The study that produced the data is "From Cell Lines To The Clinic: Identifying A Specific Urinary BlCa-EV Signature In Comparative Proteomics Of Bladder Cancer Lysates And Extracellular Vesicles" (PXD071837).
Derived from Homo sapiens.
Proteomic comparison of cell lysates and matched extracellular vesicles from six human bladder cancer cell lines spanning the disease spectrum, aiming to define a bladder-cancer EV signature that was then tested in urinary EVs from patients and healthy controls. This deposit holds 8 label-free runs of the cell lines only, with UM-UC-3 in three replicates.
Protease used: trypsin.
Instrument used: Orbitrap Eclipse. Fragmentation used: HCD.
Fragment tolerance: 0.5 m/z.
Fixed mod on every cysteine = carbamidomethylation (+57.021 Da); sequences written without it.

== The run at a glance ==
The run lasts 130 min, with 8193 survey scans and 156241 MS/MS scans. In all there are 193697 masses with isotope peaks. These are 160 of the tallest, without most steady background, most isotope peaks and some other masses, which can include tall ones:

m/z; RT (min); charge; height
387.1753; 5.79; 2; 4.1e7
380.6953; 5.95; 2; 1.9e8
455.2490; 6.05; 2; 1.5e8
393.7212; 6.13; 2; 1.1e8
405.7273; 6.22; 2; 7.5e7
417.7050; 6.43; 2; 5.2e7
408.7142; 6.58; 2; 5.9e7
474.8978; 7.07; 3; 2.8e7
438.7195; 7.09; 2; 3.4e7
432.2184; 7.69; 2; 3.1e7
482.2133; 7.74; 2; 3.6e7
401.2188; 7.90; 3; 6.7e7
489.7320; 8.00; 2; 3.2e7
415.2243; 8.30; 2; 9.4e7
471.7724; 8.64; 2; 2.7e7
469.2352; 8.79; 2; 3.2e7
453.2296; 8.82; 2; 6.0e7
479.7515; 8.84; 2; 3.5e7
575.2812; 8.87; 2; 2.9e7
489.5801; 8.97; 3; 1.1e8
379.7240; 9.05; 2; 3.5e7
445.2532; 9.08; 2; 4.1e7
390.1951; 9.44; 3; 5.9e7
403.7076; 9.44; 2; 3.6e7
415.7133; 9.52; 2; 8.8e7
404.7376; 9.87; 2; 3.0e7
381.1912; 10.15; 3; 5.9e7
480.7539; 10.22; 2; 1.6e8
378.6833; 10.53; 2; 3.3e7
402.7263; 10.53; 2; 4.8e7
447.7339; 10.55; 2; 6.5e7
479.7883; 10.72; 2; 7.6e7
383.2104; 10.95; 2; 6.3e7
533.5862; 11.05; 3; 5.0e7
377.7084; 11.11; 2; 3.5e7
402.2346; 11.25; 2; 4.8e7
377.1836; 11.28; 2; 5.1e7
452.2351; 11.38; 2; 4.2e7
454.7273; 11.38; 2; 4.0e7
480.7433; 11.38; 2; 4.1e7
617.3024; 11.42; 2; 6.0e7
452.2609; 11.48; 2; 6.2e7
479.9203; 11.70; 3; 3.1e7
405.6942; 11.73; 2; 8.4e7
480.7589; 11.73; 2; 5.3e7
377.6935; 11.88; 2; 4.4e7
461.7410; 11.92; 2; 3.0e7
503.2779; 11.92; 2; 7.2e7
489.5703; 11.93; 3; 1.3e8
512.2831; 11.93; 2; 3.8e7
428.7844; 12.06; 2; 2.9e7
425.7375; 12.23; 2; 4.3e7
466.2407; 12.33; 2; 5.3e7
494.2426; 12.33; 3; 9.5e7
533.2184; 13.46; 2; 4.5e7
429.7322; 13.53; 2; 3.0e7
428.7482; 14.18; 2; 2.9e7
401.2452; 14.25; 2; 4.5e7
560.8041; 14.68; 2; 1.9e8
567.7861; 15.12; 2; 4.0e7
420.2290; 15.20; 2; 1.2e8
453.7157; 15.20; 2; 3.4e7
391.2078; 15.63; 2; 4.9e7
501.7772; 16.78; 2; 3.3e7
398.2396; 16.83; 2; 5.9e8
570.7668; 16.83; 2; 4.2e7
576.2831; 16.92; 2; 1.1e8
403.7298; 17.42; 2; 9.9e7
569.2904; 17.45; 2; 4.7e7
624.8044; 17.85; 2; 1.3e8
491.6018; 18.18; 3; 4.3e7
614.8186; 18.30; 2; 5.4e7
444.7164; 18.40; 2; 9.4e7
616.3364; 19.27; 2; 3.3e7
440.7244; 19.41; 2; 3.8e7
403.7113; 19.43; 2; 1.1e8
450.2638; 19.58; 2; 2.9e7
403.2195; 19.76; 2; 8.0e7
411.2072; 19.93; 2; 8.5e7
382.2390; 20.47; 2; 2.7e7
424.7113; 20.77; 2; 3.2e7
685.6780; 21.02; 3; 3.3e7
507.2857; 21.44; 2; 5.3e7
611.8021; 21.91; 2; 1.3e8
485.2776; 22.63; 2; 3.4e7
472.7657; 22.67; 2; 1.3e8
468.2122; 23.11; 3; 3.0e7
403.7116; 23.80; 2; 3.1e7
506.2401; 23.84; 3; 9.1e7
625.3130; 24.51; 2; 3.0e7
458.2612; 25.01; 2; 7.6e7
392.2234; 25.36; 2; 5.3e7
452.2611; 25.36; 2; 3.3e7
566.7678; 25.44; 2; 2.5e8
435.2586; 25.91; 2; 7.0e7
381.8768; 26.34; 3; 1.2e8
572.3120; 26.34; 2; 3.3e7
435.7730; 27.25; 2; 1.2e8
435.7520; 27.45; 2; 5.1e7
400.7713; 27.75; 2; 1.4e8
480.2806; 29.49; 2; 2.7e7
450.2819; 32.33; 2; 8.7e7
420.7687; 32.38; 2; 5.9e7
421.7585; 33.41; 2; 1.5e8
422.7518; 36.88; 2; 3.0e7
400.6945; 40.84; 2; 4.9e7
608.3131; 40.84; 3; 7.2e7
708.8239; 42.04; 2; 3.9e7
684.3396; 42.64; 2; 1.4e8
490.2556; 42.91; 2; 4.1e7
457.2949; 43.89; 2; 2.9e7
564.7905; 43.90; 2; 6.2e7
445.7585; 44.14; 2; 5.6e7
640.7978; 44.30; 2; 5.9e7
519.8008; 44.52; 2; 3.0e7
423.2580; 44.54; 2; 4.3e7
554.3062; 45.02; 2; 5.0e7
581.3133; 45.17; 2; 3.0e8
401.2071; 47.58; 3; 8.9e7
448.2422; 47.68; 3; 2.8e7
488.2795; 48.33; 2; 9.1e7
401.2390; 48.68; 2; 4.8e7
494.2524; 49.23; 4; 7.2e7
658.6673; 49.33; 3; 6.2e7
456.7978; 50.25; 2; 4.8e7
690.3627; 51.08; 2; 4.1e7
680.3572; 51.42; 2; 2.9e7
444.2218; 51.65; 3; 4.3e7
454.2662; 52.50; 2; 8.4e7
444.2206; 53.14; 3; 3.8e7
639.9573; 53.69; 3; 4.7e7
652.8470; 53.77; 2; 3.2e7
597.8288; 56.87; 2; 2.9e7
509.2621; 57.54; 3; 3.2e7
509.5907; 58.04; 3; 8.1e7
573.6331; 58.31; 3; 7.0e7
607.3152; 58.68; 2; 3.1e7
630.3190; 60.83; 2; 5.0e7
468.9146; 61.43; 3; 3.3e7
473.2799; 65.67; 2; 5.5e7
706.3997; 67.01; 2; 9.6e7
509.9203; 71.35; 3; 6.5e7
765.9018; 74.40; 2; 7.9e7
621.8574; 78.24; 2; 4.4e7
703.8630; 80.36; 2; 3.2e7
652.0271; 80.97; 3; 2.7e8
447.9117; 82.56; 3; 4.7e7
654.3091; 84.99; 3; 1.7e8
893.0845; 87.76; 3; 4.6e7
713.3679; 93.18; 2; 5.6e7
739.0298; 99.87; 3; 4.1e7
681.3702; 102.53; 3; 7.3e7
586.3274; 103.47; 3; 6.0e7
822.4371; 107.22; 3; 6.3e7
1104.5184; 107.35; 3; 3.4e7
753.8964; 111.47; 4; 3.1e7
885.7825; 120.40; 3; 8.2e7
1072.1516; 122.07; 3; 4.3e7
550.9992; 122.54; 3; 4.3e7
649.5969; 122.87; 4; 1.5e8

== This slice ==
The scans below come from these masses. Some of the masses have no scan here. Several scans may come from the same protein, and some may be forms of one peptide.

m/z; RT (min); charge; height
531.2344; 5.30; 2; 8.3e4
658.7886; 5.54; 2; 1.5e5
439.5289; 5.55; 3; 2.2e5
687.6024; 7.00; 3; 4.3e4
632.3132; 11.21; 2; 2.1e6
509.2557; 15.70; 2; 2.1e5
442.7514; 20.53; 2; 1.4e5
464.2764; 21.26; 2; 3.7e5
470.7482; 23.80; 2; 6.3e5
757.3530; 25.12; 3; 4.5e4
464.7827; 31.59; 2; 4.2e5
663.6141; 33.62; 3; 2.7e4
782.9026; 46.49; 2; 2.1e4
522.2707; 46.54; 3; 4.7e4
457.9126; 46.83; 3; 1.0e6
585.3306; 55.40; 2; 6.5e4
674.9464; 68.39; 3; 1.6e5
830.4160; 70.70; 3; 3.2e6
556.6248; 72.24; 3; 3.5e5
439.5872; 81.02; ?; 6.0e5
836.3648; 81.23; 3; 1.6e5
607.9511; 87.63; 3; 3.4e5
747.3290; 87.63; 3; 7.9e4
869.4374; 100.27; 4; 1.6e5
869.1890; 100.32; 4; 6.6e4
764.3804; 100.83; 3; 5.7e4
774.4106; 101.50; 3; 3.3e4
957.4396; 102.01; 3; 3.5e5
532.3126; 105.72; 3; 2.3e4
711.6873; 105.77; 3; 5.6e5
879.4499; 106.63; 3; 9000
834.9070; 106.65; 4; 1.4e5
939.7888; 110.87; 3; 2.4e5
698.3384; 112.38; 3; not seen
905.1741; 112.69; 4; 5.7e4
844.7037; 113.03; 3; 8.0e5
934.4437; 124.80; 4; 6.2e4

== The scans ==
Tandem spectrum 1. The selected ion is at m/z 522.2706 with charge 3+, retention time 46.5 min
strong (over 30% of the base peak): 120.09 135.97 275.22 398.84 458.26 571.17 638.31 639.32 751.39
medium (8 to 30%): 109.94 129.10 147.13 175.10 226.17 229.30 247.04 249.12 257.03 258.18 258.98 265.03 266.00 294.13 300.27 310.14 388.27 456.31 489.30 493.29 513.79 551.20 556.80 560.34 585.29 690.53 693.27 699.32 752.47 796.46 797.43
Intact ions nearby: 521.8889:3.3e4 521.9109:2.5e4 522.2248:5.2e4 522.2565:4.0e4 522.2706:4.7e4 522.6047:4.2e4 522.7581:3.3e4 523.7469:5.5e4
Peptide candidates:
1. QVVEEPSPQLPADR [99%]
From: Dual specificity mitogen-activated protein kinase kinase 3 (MAP2K3, P46734)
Labelled peaks: 638.31: b12^2+, 458.26: y4, 751.39: b7-H2O, 571.17: y5, 398.84: y7^2+, 752.47: b7-H2O isotope, 310.14: b3-NH3, 585.29: b5, 699.32: y6, 796.46: y7, 175.10: y1, 456.31: b4

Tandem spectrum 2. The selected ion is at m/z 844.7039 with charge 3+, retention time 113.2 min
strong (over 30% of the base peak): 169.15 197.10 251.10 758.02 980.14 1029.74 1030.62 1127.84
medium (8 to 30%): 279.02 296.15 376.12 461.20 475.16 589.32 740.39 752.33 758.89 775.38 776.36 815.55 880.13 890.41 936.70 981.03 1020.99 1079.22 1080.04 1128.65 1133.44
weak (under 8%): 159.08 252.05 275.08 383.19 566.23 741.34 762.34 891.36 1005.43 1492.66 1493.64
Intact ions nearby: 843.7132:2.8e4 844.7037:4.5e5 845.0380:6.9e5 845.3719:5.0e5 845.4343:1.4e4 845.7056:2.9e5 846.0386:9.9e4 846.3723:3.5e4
Peptide candidates:
1. DYPVVSIEDPFDQDDWGAWQK with a sodium ion in place of a proton (+21.982 Da) (unlocalised) [90%]
From: Alpha-enolase (ENO1, P06733)
Labelled peaks: 1029.74: y17^2+, 980.14: y16^2+, 251.10: a2, 1127.84: y19^2+, 1079.22: y18^2+, 775.38: y6, 880.13: y14^2+, 936.70: y15^2+, 376.12: b3, 279.02: b2, 589.32: y5, 461.20: y3, 890.41: y7, 815.55: y13^2+, 475.16: b4, 776.36: y6 isotope, 1133.44: y9, 159.08: imm. W, 1492.66: y12, 1005.43: y8, 275.08: y2, 1493.64: y12 isotope, 891.36: y7 isotope

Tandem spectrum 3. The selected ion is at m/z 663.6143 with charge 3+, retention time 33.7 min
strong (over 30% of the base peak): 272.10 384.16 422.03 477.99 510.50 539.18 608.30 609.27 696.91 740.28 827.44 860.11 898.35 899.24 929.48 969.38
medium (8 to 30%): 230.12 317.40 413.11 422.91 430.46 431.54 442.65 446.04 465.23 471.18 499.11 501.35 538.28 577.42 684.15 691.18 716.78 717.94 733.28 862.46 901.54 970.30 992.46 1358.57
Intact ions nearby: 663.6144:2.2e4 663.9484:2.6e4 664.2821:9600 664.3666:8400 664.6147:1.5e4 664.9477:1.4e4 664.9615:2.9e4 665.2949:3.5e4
Peptide candidates:
1. RQVSCDNCAASMAFEDK [99%]
From: TNF receptor-associated factor 6 (TRAF6, Q9Y4K3)
Labelled peaks: 898.35: y8, 827.44: y7, 609.27: y5, 899.24: y8 isotope, 384.16: b3, 740.28: y6, 510.50: b8^2+, 969.38: y9, 691.18: b12^2+, 970.30: y9 isotope, 538.28: y4, 471.18: b4, 1358.57: y12

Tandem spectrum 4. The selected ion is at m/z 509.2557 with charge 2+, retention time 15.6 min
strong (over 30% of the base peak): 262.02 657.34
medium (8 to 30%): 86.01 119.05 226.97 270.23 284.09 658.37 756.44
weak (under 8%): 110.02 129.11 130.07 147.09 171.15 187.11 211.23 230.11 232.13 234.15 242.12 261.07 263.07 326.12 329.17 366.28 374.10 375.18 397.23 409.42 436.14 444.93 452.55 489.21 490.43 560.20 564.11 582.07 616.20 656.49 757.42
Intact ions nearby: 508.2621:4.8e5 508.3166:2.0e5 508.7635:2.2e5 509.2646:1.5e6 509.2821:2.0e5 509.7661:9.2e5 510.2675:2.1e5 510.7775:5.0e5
Peptide candidates:
1. TCVPADINK [99%]
From: E3 ubiquitin-protein ligase XIAP (XIAP, P98170)
Labelled peaks: 657.34: y6, 262.02: b2, 756.44: y7, 658.37: y6 isotope, 86.01: imm. L/I, 234.15: a2, 129.11: y1-H2O, 374.10: y3, 261.07: y2, 560.20: y5, 489.21: y4, 147.09: y1

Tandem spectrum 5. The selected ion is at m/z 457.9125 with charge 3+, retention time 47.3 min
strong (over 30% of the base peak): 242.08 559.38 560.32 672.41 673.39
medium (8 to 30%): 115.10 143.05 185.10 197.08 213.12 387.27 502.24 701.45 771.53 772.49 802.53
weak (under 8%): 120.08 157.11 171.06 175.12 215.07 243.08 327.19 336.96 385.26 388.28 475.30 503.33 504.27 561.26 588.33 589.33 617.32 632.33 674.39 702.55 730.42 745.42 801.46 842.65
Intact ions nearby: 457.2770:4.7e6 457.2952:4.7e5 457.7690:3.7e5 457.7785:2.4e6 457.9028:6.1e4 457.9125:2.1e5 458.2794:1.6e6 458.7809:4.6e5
Peptide candidates:
1. AAEEEAAAGGKVLR [90%]
From: Basic helix-loop-helix ARNT-like protein 2 (BMAL2, Q8WYA1)
Labelled peaks: 672.41: b7, 673.39: b7 isotope, 771.53: y8, 143.05: b2, 387.27: y3, 772.49: y8 isotope, 115.10: a2, 502.24: a5, 175.12: y1, 157.11: y1-H2O, 842.65: y9, 388.28: y3 isotope

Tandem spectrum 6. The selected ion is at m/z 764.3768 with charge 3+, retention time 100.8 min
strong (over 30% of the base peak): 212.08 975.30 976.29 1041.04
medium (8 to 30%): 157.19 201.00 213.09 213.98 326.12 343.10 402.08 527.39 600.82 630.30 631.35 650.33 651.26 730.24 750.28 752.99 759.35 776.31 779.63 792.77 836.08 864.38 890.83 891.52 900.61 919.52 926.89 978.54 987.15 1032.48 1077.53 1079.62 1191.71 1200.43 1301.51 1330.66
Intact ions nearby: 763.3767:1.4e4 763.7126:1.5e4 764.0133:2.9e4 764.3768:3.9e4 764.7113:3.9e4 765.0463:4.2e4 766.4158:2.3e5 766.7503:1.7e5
Peptide candidates:
1. NPMPAPVEHQICPAVCVLMK [90%]
From: Adenomatous polyposis coli protein (APC, P25054)
Labelled peaks: 975.30: y17^2+, 212.08: b2, 343.10: b3, 890.83: y15^2+, 326.12: b3-NH3 or y5^2+, 1077.53: y9, 926.89: y16^2+, 650.33: y5, 792.77: y13^2+

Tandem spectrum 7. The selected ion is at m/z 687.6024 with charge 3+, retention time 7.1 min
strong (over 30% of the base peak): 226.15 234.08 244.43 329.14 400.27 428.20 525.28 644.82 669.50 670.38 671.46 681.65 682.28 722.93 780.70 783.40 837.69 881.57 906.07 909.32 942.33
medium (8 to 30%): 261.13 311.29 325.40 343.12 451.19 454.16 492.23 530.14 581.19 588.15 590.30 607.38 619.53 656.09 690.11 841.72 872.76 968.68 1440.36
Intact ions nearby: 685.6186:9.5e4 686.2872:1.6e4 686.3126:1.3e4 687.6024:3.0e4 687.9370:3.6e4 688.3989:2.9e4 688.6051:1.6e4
Peptide candidates:
1. QN(deam)GSNDSDRYSDNEEDSK [55%]
2. QNGSN(deam)DSDRYSDNEEDSK [15%]
3. QNGSNDSDRYSDN(deam)EEDSK [10%]
From: Lamina-associated polypeptide 2, isoforms beta/gamma (TMPO, P42167), if the peptide is right
Labelled peaks under the best match: 681.65: parent-H2O^3+, 234.08: y2, 780.70: y13^2+, 226.15: b2-H2O, 722.93: y12^2+, 909.32: y16^2+, 783.40: b14-H2O^2+, 837.69: y14^2+, 590.30: y5-NH3, 607.38: y5

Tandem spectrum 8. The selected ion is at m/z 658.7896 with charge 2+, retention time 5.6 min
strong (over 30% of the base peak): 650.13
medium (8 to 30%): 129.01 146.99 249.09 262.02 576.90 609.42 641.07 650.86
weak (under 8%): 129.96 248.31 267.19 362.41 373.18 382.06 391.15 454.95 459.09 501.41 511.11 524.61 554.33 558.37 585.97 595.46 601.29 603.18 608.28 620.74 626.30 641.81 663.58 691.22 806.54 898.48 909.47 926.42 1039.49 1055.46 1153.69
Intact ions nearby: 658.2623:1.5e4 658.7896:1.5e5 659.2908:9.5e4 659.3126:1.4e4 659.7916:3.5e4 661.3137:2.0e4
Peptide candidates:
1. QPREDGNEEDK [99%]
From: Y-box-binding protein 1 (YBX1, P67809)
Labelled peaks: 650.13: parent-H2O^2+, 609.42: b5-NH3, 129.01: y1-H2O, 576.90: b10-H2O^2+, 262.02: y2, 146.99: y1, 1055.46: b9, 909.47: b8-NH3, 608.28: b5-H2O, 691.22: y6, 382.06: b3, 626.30: b5, 391.15: y3, 511.11: b4, 926.42: b8, 373.18: y3-H2O

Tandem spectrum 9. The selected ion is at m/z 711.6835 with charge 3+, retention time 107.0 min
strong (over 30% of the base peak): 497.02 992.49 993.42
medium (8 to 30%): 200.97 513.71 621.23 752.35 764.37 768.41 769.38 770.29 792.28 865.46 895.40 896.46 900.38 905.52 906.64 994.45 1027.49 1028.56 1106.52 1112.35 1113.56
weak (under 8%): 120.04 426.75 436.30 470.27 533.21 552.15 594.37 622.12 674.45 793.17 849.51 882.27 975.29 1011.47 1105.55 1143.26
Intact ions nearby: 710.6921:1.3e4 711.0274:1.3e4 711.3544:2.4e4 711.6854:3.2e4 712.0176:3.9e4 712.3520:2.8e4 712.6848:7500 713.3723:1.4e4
Peptide candidates:
1. LNHN(deam)AAFMQIPMGLEGNFK [45%]
2. LN(deam)HNAAFMQIPMGLEGNFK [40%]
From: Elongation factor G, mitochondrial (GFM1, Q96RP9)
Labelled peaks under the best match: 992.49: y9, 993.42: y9 isotope, 497.02: y9^2+, 769.38: b7, 895.40: y8, 764.37: y7, 792.28: y14^2+, 900.38: b8, 896.46: y8 isotope, 752.35: b7-NH3, 1105.55: y10, 1011.47: b9-NH3, 120.04: imm. F, 594.37: y5, 533.21: b5-H2O

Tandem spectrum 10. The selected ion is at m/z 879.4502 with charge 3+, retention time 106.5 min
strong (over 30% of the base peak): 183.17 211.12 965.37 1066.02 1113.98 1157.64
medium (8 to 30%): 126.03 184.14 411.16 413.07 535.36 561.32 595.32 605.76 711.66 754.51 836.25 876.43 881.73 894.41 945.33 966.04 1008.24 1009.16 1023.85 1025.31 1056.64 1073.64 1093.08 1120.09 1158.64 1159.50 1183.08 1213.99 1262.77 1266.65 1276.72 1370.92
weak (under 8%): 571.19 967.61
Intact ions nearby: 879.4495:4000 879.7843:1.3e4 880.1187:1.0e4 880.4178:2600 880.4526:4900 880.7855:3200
Peptide candidates:
1. IPISPISPAFNECHGATCLPLSVR [90%]
From: Abnormal spindle-like microcephaly-associated protein (ASPM, Q8IZT6)
Labelled peaks: 1113.98: y20^2+, 965.37: y17^2+, 183.17: a2, 211.12: b2, 1073.64: y10, 411.16: b4, 945.33: y8, 1213.99: y22^2+, 876.43: b9, 1008.24: y18^2+, 1266.65: b12, 571.19: y5

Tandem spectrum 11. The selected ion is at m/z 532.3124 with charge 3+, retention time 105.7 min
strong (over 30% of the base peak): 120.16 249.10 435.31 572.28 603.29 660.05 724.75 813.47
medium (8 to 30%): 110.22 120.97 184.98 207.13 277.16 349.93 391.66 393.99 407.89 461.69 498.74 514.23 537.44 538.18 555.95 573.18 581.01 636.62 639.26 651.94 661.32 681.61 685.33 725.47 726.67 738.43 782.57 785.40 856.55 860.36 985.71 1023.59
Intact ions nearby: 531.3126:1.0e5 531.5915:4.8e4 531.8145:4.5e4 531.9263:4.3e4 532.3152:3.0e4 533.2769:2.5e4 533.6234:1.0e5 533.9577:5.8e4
Peptide candidates:
1. FELGRPLPLHFLR [99%]
From: G2/mitotic-specific cyclin-B2 (CCNB2, O95067)
Labelled peaks: 660.05: y11^2+, 120.16: imm. F, 724.75: y12^2+, 249.10: a2, 435.31: y3, 572.28: y4, 603.29: b5, 813.47: b7, 685.33: y5, 782.57: y6, 277.16: b2, 573.18: y4 isotope, 391.66: y6^2+, 110.22: imm. H, 1023.59: b9, 581.01: b10^2+

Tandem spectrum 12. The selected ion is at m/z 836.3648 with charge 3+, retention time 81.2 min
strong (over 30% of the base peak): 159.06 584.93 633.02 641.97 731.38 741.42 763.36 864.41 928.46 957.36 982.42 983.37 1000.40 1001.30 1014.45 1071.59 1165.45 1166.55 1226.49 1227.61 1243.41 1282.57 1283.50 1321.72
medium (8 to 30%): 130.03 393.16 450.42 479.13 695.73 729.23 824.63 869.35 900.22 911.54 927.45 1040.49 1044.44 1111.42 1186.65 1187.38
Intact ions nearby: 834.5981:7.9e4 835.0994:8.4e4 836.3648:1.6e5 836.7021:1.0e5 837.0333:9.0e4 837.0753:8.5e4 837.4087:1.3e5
Peptide candidates:
1. HTQENCETWGVN(deam)GETGTLVDMK [85%]
From: T-complex protein 1 subunit gamma (CCT3, P49368)
Labelled peaks: 1165.45: y11, 159.06: imm. W, 1166.55: y11 isotope, 1000.40: b8, 1243.41: b10, 633.02: y12^2+, 763.36: y7, 1001.30: b8 isotope, 864.41: y8, 1321.72: y13, 393.16: y3, 479.13: b4-NH3, 130.03: y1-NH3, 450.42: b7^2+, 869.35: y16^2+, 729.23: b12^2+

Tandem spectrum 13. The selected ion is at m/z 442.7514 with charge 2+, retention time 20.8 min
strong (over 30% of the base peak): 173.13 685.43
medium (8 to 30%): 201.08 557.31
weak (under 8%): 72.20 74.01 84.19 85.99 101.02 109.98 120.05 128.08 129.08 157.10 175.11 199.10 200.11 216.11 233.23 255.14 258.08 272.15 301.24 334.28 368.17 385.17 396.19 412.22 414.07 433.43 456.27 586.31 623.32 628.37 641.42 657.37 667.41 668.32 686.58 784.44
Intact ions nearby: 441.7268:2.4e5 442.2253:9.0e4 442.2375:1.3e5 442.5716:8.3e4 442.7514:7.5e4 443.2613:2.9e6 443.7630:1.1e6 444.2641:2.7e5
Peptide candidates:
1. GAADPVARK [45%]
From: Transmembrane protein 121 (TMEM121, Q9BTD3), if the peptide is right
Labelled peaks: 685.43: y6, 456.27: y4-NH3, 667.41: y6-H2O, 101.02: a2, 200.11: b3, 686.58: y6 isotope

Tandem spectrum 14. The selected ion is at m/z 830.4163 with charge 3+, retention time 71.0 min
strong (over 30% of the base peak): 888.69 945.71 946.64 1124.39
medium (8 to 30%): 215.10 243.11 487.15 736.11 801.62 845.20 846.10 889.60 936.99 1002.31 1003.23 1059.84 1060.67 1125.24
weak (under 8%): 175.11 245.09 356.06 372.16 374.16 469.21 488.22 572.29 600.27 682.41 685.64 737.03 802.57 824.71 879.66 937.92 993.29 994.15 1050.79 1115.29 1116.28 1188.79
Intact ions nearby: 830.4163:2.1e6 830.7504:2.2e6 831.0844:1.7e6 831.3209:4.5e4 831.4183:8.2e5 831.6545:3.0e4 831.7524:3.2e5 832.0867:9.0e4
Peptide candidates:
1. LEEDINSSMTNSTAASRPPVTLR [99%]
From: Poly(rC)-binding protein 1 (PCBP1, Q15365)
Labelled peaks: 945.71: y18^2+, 888.69: y17^2+, 1124.39: y21^2+, 845.20: y16^2+, 1059.84: y20^2+, 1002.31: y19^2+ or b9-NH3, 243.11: b2, 487.15: b4, 801.62: y15^2+, 736.11: y14^2+, 215.10: a2, 685.64: y13^2+, 572.29: a5, 1188.79: y22^2+, 600.27: b5, 469.21: b4-H2O, 682.41: y6, 175.11: y1, 824.71: parent-H2O^3+

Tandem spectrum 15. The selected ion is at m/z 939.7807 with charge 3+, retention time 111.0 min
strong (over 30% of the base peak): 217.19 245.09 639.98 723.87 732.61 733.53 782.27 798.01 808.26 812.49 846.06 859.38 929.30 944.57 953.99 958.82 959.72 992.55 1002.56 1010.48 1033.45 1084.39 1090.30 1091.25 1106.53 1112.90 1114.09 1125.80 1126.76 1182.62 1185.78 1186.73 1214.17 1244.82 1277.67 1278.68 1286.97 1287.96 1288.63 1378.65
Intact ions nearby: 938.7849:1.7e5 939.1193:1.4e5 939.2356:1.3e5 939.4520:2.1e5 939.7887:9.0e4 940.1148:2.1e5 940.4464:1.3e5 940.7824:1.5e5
Peptide candidates:
1. MLSGGFGYSPFLSITDGN(deam)MPGTRPASR [50%]
From: Myeloid leukemia factor 2 (MLF2, Q15773), if the peptide is right
Labelled peaks: 959.72: y18^2+, 1286.97: y25^2+, 1186.73: y22^2+, 1112.90: y21^2+, 217.19: a2, 245.09: b2, 1084.39: y20^2+

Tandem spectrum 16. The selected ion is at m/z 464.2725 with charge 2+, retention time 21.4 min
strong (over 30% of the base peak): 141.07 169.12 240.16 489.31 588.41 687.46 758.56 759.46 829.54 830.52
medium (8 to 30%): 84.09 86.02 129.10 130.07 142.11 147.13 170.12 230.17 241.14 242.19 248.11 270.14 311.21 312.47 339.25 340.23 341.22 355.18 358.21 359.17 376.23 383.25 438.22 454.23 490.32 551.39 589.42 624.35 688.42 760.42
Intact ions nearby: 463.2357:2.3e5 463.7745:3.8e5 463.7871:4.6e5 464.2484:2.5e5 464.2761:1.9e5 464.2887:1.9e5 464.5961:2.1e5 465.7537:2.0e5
Peptide candidates:
1. LQPRGAGTK [99%]
From: Membrane progestin receptor epsilon (PAQR9, Q6ZVX9)
Labelled peaks: 339.25: b3, 248.11: y2, 589.42: y6, 376.23: y4, 311.21: a3, 242.19: b2, 358.21: y4-H2O, 312.47: b6^2+, 147.13: y1, 129.10: y1-H2O, 230.17: y2-H2O

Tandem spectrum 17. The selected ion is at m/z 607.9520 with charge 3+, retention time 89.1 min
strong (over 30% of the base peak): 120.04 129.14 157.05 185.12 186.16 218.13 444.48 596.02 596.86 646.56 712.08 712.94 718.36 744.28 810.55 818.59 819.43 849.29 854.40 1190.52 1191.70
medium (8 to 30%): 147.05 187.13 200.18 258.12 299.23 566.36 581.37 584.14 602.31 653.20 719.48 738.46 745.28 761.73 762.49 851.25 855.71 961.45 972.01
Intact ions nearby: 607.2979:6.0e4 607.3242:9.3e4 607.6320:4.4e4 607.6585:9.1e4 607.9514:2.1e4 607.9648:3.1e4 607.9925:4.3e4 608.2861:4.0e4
Peptide candidates:
1. EKLFNENEGMPSNQGK [60%]
2. AGAFDAVPCYHWSVGGK [20%]
From: Transcription elongation factor A protein-like 2 (TCEAL2, Q9H3H9), if the peptide is right
Labelled peaks under the best match: 596.02: y11^2+, 1190.52: y11, 818.59: y8, 1191.70: y11 isotope, 120.04: imm. F, 761.73: y7 or b6, 602.31: parent-H2O^3+, 147.05: y1, 258.12: b2, 653.20: y12^2+

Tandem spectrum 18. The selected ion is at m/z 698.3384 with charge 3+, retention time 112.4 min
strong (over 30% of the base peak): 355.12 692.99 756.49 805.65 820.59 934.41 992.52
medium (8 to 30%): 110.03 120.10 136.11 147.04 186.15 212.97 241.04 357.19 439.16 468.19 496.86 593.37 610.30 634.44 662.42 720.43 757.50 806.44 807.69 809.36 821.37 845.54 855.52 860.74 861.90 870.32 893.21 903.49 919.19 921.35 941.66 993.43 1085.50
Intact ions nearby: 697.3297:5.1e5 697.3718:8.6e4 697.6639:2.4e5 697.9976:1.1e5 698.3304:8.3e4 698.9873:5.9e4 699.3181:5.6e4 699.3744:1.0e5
Peptide candidates: not identified

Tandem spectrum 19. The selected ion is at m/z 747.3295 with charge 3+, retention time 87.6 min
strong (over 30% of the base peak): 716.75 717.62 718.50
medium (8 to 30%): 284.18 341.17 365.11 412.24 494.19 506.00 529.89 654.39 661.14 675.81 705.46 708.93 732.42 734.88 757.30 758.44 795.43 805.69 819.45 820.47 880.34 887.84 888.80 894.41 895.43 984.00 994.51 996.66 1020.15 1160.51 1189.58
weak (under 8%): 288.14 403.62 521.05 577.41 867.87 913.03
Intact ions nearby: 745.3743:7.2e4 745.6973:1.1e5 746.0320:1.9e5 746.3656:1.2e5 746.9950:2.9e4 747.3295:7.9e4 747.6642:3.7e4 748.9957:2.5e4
Peptide candidates: no reliable match

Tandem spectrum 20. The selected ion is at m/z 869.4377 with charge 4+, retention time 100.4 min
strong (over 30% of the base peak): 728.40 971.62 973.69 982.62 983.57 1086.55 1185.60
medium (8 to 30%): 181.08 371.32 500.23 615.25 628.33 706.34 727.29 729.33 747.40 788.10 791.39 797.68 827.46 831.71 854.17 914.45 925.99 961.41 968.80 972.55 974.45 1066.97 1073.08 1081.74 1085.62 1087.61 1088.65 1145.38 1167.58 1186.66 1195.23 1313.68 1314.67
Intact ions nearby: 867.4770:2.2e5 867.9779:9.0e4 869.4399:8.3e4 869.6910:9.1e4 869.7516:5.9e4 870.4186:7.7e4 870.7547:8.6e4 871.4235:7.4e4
Peptide candidates:
1. IEIHEQEAILHNFSSTNPTQVN(deam)GSVIDEPVR [75%]
2. IEIHEQEAILHNFSSTNPTQVNGSVIDEPVR isolated at M+1 [10%]
From: Proliferation marker protein Ki-67 (MKI67, P46013)
Labelled peaks under the best match: 982.62: b17^2+, 1086.55: y10, 1185.60: y11, 973.69: b17-H2O^2+, 971.62: y9, 728.40: y6, 1087.61: y10 isotope, 615.25: y5, 500.23: y4, 1186.66: y11 isotope, 914.45: y8, 1313.68: y12 or b11, 729.33: y6 isotope, 788.10: b13^2+, 1167.58: y11-H2O, 371.32: y3, 972.55: y9 isotope, 1081.74: y20^2+ or b19^2+, 831.71: b14^2+, 827.46: y7, 1195.23: b21^2+, 1145.38: b20^2+

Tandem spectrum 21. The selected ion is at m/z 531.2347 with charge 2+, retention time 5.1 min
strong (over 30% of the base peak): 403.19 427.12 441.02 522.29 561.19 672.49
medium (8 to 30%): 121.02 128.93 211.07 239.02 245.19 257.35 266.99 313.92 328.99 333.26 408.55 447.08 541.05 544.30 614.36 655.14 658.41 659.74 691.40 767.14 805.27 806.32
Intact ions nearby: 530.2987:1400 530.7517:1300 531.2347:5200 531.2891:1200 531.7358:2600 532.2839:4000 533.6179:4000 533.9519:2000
Peptide candidates:
1. QQDENNASR [99%]
From: Serine/threonine-protein kinase 26 (STK26, Q9P289)
Labelled peaks: 522.29: parent-H2O^2+, 561.19: y5, 403.19: y7^2+, 805.27: y7, 239.02: b2-H2O, 806.32: y7 isotope, 447.08: y4, 333.26: y3

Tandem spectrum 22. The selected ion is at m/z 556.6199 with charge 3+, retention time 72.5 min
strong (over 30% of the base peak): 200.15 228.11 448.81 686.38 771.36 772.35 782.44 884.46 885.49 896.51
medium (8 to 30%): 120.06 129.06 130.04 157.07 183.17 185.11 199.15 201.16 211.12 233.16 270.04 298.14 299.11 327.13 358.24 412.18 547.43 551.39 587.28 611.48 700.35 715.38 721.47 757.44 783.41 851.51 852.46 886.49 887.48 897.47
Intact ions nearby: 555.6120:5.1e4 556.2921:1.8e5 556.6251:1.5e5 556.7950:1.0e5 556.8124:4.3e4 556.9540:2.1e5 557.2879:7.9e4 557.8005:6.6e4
Peptide candidates: unidentified

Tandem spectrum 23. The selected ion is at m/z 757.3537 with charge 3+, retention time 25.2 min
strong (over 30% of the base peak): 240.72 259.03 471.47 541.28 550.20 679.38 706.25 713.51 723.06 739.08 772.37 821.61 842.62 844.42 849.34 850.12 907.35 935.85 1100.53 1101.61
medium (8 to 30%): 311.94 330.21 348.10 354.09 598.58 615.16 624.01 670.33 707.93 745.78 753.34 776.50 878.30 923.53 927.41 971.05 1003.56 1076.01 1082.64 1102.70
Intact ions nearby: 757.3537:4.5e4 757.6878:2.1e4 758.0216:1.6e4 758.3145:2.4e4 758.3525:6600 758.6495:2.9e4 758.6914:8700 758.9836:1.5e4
Peptide candidates:
1. EEAAGDGPVSEKPPAESVGN(deam)GGSK [95%]
From: OTU domain-containing protein 7B (OTUD7B, Q6GQQ9)
Labelled peaks: 935.85: y20^2+, 1100.53: y12, 706.25: y8, 723.06: y15^2+, 907.35: y19^2+, 679.38: y14^2+, 259.03: b2, 1101.61: y12 isotope, 849.34: y18^2+, 772.37: y16^2+, 348.10: y4, 1003.56: y11, 354.09: y8^2+, 615.16: y13^2+, 330.21: b3 or y4-H2O, 624.01: y20^3+, 971.05: y21^2+, 670.33: y14-H2O^2+

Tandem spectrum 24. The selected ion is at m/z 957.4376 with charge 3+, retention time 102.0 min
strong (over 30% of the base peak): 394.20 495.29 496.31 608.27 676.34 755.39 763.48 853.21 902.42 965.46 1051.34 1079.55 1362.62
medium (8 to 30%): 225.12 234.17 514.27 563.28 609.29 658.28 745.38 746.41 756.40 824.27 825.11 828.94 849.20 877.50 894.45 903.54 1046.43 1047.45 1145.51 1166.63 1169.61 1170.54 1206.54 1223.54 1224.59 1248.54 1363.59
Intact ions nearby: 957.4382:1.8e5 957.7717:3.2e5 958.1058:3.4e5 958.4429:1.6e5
Peptide candidates:
1. HSAPGLLSMANSGPSTN(deam)GCQFFITCSK [70%]
2. HSAPGLLSMANSGPSTNGCQ(deam)FFITCSK [25%]
From: Peptidyl-prolyl cis-trans isomerase H (PPIH, O43447)
Labelled peaks under the best match: 495.29: y4, 676.34: b7, 608.27: y5, 755.39: y6, 394.20: y3, 1362.62: y11, 965.46: b10, 763.48: b8, 496.31: y4 isotope, 902.42: y7, 1079.55: b11, 853.21: y15^2+, 563.28: b6, 1223.54: b13, 894.45: b9, 1363.59: y11 isotope, 1166.63: b12, 756.40: y6 isotope, 225.12: b2, 903.54: y7 isotope, 745.38: b8-H2O, 609.29: y5 isotope, 234.17: y2, 1145.51: y21-H2O^2+, 824.27: y14^2+, 1206.54: b13-NH3

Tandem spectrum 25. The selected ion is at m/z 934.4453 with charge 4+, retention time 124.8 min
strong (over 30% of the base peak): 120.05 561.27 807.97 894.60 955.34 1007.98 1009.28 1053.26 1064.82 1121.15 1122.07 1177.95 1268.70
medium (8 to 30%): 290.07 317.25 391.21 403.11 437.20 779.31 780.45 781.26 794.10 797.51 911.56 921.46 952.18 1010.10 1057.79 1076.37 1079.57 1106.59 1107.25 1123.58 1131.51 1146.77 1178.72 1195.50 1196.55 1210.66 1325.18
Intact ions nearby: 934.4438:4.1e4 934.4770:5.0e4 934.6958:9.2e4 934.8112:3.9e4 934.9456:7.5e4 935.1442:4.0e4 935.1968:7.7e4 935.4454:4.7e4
Peptide candidates:
1. AAFECMYTLLDSCLDRLDIFEFLNHVEDGLK [90%]
From: Cullin-associated NEDD8-dissociated protein 1 (CAND1, Q86VP6)
Labelled peaks: 120.05: imm. F, 561.27: y5, 1009.28: y25^3+, 779.31: y7-H2O, 921.46: y23^3+, 781.26: y13^2+, 1106.59: y27^3+, 437.20: b7^2+, 797.51: y7, 290.07: b3, 317.25: y3, 911.56: y8, 1210.66: y20^2+, 391.21: a4

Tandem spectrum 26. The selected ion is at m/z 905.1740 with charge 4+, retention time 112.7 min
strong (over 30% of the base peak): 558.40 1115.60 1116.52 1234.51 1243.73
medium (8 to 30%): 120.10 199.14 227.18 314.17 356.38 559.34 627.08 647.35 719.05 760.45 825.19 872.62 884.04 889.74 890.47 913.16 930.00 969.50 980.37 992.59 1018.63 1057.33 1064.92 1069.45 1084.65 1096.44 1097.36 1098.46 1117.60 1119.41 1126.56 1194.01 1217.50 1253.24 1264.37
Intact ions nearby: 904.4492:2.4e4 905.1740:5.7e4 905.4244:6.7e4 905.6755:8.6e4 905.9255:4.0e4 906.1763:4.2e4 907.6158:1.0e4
Peptide candidates:
1. EDSPSESTGN(deam)GPPHLAHPNLDTFTPEELLQQMK [50%]
2. EDSPSESTGNGPPHLAHPN(deam)LDTFTPEELLQQMK [10%]
From: Optineurin (OPTN, Q96CV9), if the peptide is right
Labelled peaks under the best match: 558.40: y9^2+, 1115.60: y9, 1116.52: y9 isotope, 760.45: y6, 1096.44: y30^3+, 647.35: y5, 719.05: b21^3+, 120.10: imm. F, 1018.63: y8, 890.47: b9, 227.18: b2-H2O

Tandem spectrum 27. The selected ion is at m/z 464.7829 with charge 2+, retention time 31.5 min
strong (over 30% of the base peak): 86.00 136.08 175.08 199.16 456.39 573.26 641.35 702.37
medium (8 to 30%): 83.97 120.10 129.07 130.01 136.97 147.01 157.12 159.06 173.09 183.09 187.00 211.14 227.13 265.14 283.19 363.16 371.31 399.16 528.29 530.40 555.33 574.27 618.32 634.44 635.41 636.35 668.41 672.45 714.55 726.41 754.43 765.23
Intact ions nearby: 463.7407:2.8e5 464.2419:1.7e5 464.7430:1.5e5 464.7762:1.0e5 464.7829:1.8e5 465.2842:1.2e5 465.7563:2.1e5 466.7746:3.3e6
Peptide candidates:
1. RLEELLR [60%]
Labelled peaks: 86.00: imm. L/I, 175.08: y1, 641.35: b5, 528.29: b4, 129.07: a1, 754.43: b6, 157.12: y1-H2O, 399.16: b3, 371.31: a3, 530.40: y4

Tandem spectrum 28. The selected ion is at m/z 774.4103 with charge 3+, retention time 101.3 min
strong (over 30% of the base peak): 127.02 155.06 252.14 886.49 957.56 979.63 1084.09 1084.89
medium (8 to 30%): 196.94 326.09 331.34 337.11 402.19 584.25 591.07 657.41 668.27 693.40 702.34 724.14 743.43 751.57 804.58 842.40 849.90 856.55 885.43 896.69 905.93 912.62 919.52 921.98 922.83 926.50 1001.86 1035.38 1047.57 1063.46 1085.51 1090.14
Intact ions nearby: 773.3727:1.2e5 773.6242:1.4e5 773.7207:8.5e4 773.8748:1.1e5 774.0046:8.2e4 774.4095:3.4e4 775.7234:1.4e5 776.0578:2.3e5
Peptide candidates:
1. GPPLDAYSIQGQHTISPLDLAK [90%]
From: Poly(rC)-binding protein 1 (PCBP1, Q15365)
Labelled peaks: 127.02: a2, 155.06: b2, 957.56: y9, 1084.09: y20^2+, 252.14: b3, 743.43: y7, 912.62: y17-H2O^2+, 804.58: y15^2+, 856.55: y8, 331.34: y3, 591.07: y16^3+, 1035.38: y19^2+, 921.98: y17^2+

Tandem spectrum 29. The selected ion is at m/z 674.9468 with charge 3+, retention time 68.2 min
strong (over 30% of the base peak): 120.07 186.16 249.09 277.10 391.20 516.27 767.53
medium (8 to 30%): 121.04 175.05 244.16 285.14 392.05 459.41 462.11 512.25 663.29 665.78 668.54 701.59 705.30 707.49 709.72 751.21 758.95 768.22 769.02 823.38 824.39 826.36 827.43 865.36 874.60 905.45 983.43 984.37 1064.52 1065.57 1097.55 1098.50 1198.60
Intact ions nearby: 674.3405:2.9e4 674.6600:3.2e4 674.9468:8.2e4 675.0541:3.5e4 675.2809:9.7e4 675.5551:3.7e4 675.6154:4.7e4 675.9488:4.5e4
Peptide candidates:
1. FENVN(deam)GYTNCCFGFHR [95%]
From: Asparagine synthetase [glutamine-hydrolyzing] (ASNS, P08243)
Labelled peaks: 120.07: imm. F, 767.53: y12^2+, 277.10: b2, 249.09: a2, 516.27: y4, 391.20: b3, 175.05: y1, 1097.55: y8, 1198.60: y9, 823.38: y6, 663.29: y5, 709.72: y11^2+, 983.43: y7, 1098.50: y8 isotope, 392.05: b3 isotope

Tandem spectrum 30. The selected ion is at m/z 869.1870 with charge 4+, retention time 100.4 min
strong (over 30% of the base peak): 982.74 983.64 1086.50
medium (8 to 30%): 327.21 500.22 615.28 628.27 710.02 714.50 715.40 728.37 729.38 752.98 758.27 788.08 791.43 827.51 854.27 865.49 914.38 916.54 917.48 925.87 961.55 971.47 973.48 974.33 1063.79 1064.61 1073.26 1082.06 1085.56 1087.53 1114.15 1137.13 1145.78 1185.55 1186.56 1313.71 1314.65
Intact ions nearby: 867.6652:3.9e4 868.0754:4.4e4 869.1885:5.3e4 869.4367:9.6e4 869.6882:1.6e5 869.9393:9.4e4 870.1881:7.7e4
Peptide candidates:
1. IEIHEQEAILHNFSSTNPTQVNGSVIDEPVR [99%]
From: Proliferation marker protein Ki-67 (MKI67, P46013)
Labelled peaks: 982.74: b17^2+, 728.37: y6, 971.47: y9, 827.51: y7, 615.28: y5, 973.48: b17-H2O^2+, 1313.71: b11, 1145.78: b20^2+, 500.22: y4, 914.38: y8, 854.27: b23^3+ or y16-H2O^2+, 1085.56: y10, 916.54: b16-H2O^2+ or b25^3+, 925.87: b16^2+, 788.08: b13^2+, 714.50: b12^2+, 1314.65: b11 isotope, 729.38: y6 isotope

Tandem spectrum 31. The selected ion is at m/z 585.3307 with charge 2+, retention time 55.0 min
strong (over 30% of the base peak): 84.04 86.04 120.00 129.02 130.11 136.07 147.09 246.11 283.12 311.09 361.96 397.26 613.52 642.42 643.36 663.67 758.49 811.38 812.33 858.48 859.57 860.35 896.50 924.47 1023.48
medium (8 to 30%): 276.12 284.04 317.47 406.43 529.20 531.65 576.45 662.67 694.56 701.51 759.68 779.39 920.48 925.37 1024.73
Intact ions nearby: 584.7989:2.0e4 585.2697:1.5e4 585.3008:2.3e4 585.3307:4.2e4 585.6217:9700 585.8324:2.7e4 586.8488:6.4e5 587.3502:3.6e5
Peptide candidates:
1. (pyro)-QREEITAIVK [98%]
From: Arf-GAP with Rho-GAP domain, ANK repeat and PH domain-containing protein 1 (ARAP1, Q96P48)
Labelled peaks: 924.47: b8, 811.38: b7, 147.09: y1, 86.04: imm. L/I, 246.11: y2, 812.33: b7 isotope, 1023.48: b9, 397.26: b3, 129.02: y1-H2O, 84.04: a1, 576.45: parent-H2O^2+, 925.37: b8 isotope, 406.43: b7^2+

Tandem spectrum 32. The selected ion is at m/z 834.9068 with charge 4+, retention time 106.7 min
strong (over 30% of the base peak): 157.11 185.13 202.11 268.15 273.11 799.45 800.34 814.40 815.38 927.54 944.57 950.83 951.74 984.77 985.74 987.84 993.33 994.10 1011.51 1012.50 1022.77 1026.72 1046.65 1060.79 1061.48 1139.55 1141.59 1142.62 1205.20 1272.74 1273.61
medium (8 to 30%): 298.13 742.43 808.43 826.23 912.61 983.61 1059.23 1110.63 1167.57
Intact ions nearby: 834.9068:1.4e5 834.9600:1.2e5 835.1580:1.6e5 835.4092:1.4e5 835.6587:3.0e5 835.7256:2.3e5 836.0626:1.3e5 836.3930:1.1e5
Peptide candidates:
1. NSALTVQDVGHVMPGGMMCIVKPDGPPQLCK [90%]
From: Disco-interacting protein 2 homolog B (DIP2B, Q9P265)
Labelled peaks: 993.33: y18^2+ or b19^2+, 1011.51: y9, 799.45: y7, 944.57: y17^2+, 273.11: b3, 1012.50: y9 isotope, 202.11: b2, 950.83: y26^3+, 1139.55: y10, 800.34: y7 isotope, 1205.20: y22^2+, 1167.57: y21-H2O^2+, 808.43: b23^3+, 742.43: y6

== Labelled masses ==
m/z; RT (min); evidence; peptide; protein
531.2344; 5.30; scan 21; QQDENNASR; STK26
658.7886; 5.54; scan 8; QPREDGNEEDK; YBX1
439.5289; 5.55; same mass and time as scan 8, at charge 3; QPREDGNEEDK; YBX1
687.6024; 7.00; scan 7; QN(deam)GSNDSDRYSDNEEDSK (uncertain); TMPO, if the peptide is right
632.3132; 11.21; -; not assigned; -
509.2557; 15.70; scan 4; TCVPADINK; XIAP
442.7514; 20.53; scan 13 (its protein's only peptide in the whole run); GAADPVARK (only a guess); TMEM121, if the peptide is right (rests on one peptide)
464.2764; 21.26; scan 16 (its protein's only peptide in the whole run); LQPRGAGTK; PAQR9 (rests on one peptide)
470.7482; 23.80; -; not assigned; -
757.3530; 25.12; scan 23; EEAAGDGPVSEKPPAESVGN(deam)GGSK; OTUD7B
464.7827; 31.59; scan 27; RLEELLR (uncertain); -
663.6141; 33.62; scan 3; RQVSCDNCAASMAFEDK; TRAF6
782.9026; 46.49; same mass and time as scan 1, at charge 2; QVVEEPSPQLPADR; MAP2K3
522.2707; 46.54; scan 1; QVVEEPSPQLPADR; MAP2K3
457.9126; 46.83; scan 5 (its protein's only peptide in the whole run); AAEEEAAAGGKVLR; BMAL2 (rests on one peptide)
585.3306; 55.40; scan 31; (pyro)-QREEITAIVK; ARAP1
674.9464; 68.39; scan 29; FENVN(deam)GYTNCCFGFHR; ASNS
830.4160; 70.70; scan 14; LEEDINSSMTNSTAASRPPVTLR; PCBP1
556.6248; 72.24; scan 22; not assigned; -
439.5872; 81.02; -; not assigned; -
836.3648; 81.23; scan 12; HTQENCETWGVN(deam)GETGTLVDMK; CCT3
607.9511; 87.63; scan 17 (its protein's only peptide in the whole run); EKLFNENEGMPSNQGK (uncertain); TCEAL2, if the peptide is right (rests on one peptide)
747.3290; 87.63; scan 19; not assigned; -
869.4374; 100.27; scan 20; IEIHEQEAILHNFSSTNPTQVN(deam)GSVIDEPVR (modification uncertain); MKI67
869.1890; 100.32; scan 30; IEIHEQEAILHNFSSTNPTQVNGSVIDEPVR; MKI67
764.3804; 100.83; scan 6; NPMPAPVEHQICPAVCVLMK; APC
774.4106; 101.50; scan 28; GPPLDAYSIQGQHTISPLDLAK; PCBP1
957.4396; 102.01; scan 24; HSAPGLLSMANSGPSTN(deam)GCQFFITCSK (site uncertain); PPIH
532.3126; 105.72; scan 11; FELGRPLPLHFLR; CCNB2
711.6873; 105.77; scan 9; LNHN(deam)AAFMQIPMGLEGNFK (site uncertain); GFM1
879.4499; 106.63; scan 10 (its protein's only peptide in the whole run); IPISPISPAFNECHGATCLPLSVR; ASPM (rests on one peptide)
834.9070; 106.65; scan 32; NSALTVQDVGHVMPGGMMCIVKPDGPPQLCK; DIP2B
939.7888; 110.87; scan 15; MLSGGFGYSPFLSITDGN(deam)MPGTRPASR (uncertain); MLF2, if the peptide is right
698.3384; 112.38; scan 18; not assigned; -
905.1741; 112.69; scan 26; EDSPSESTGN(deam)GPPHLAHPNLDTFTPEELLQQMK (uncertain); OPTN, if the peptide is right
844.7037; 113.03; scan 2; DYPVVSIEDPFDQDDWGAWQK plus a sodium ion in place of a proton (+21.982 Da), site not determined; ENO1
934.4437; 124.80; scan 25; AAFECMYTLLDSCLDRLDIFEFLNHVEDGLK; CAND1

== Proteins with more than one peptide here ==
- Scans 14 and 28: 2 peptides of Poly(rC)-binding protein 1 (PCBP1, Q15365). These scans cover residues 79-101 and 216-237 of its 356 residues.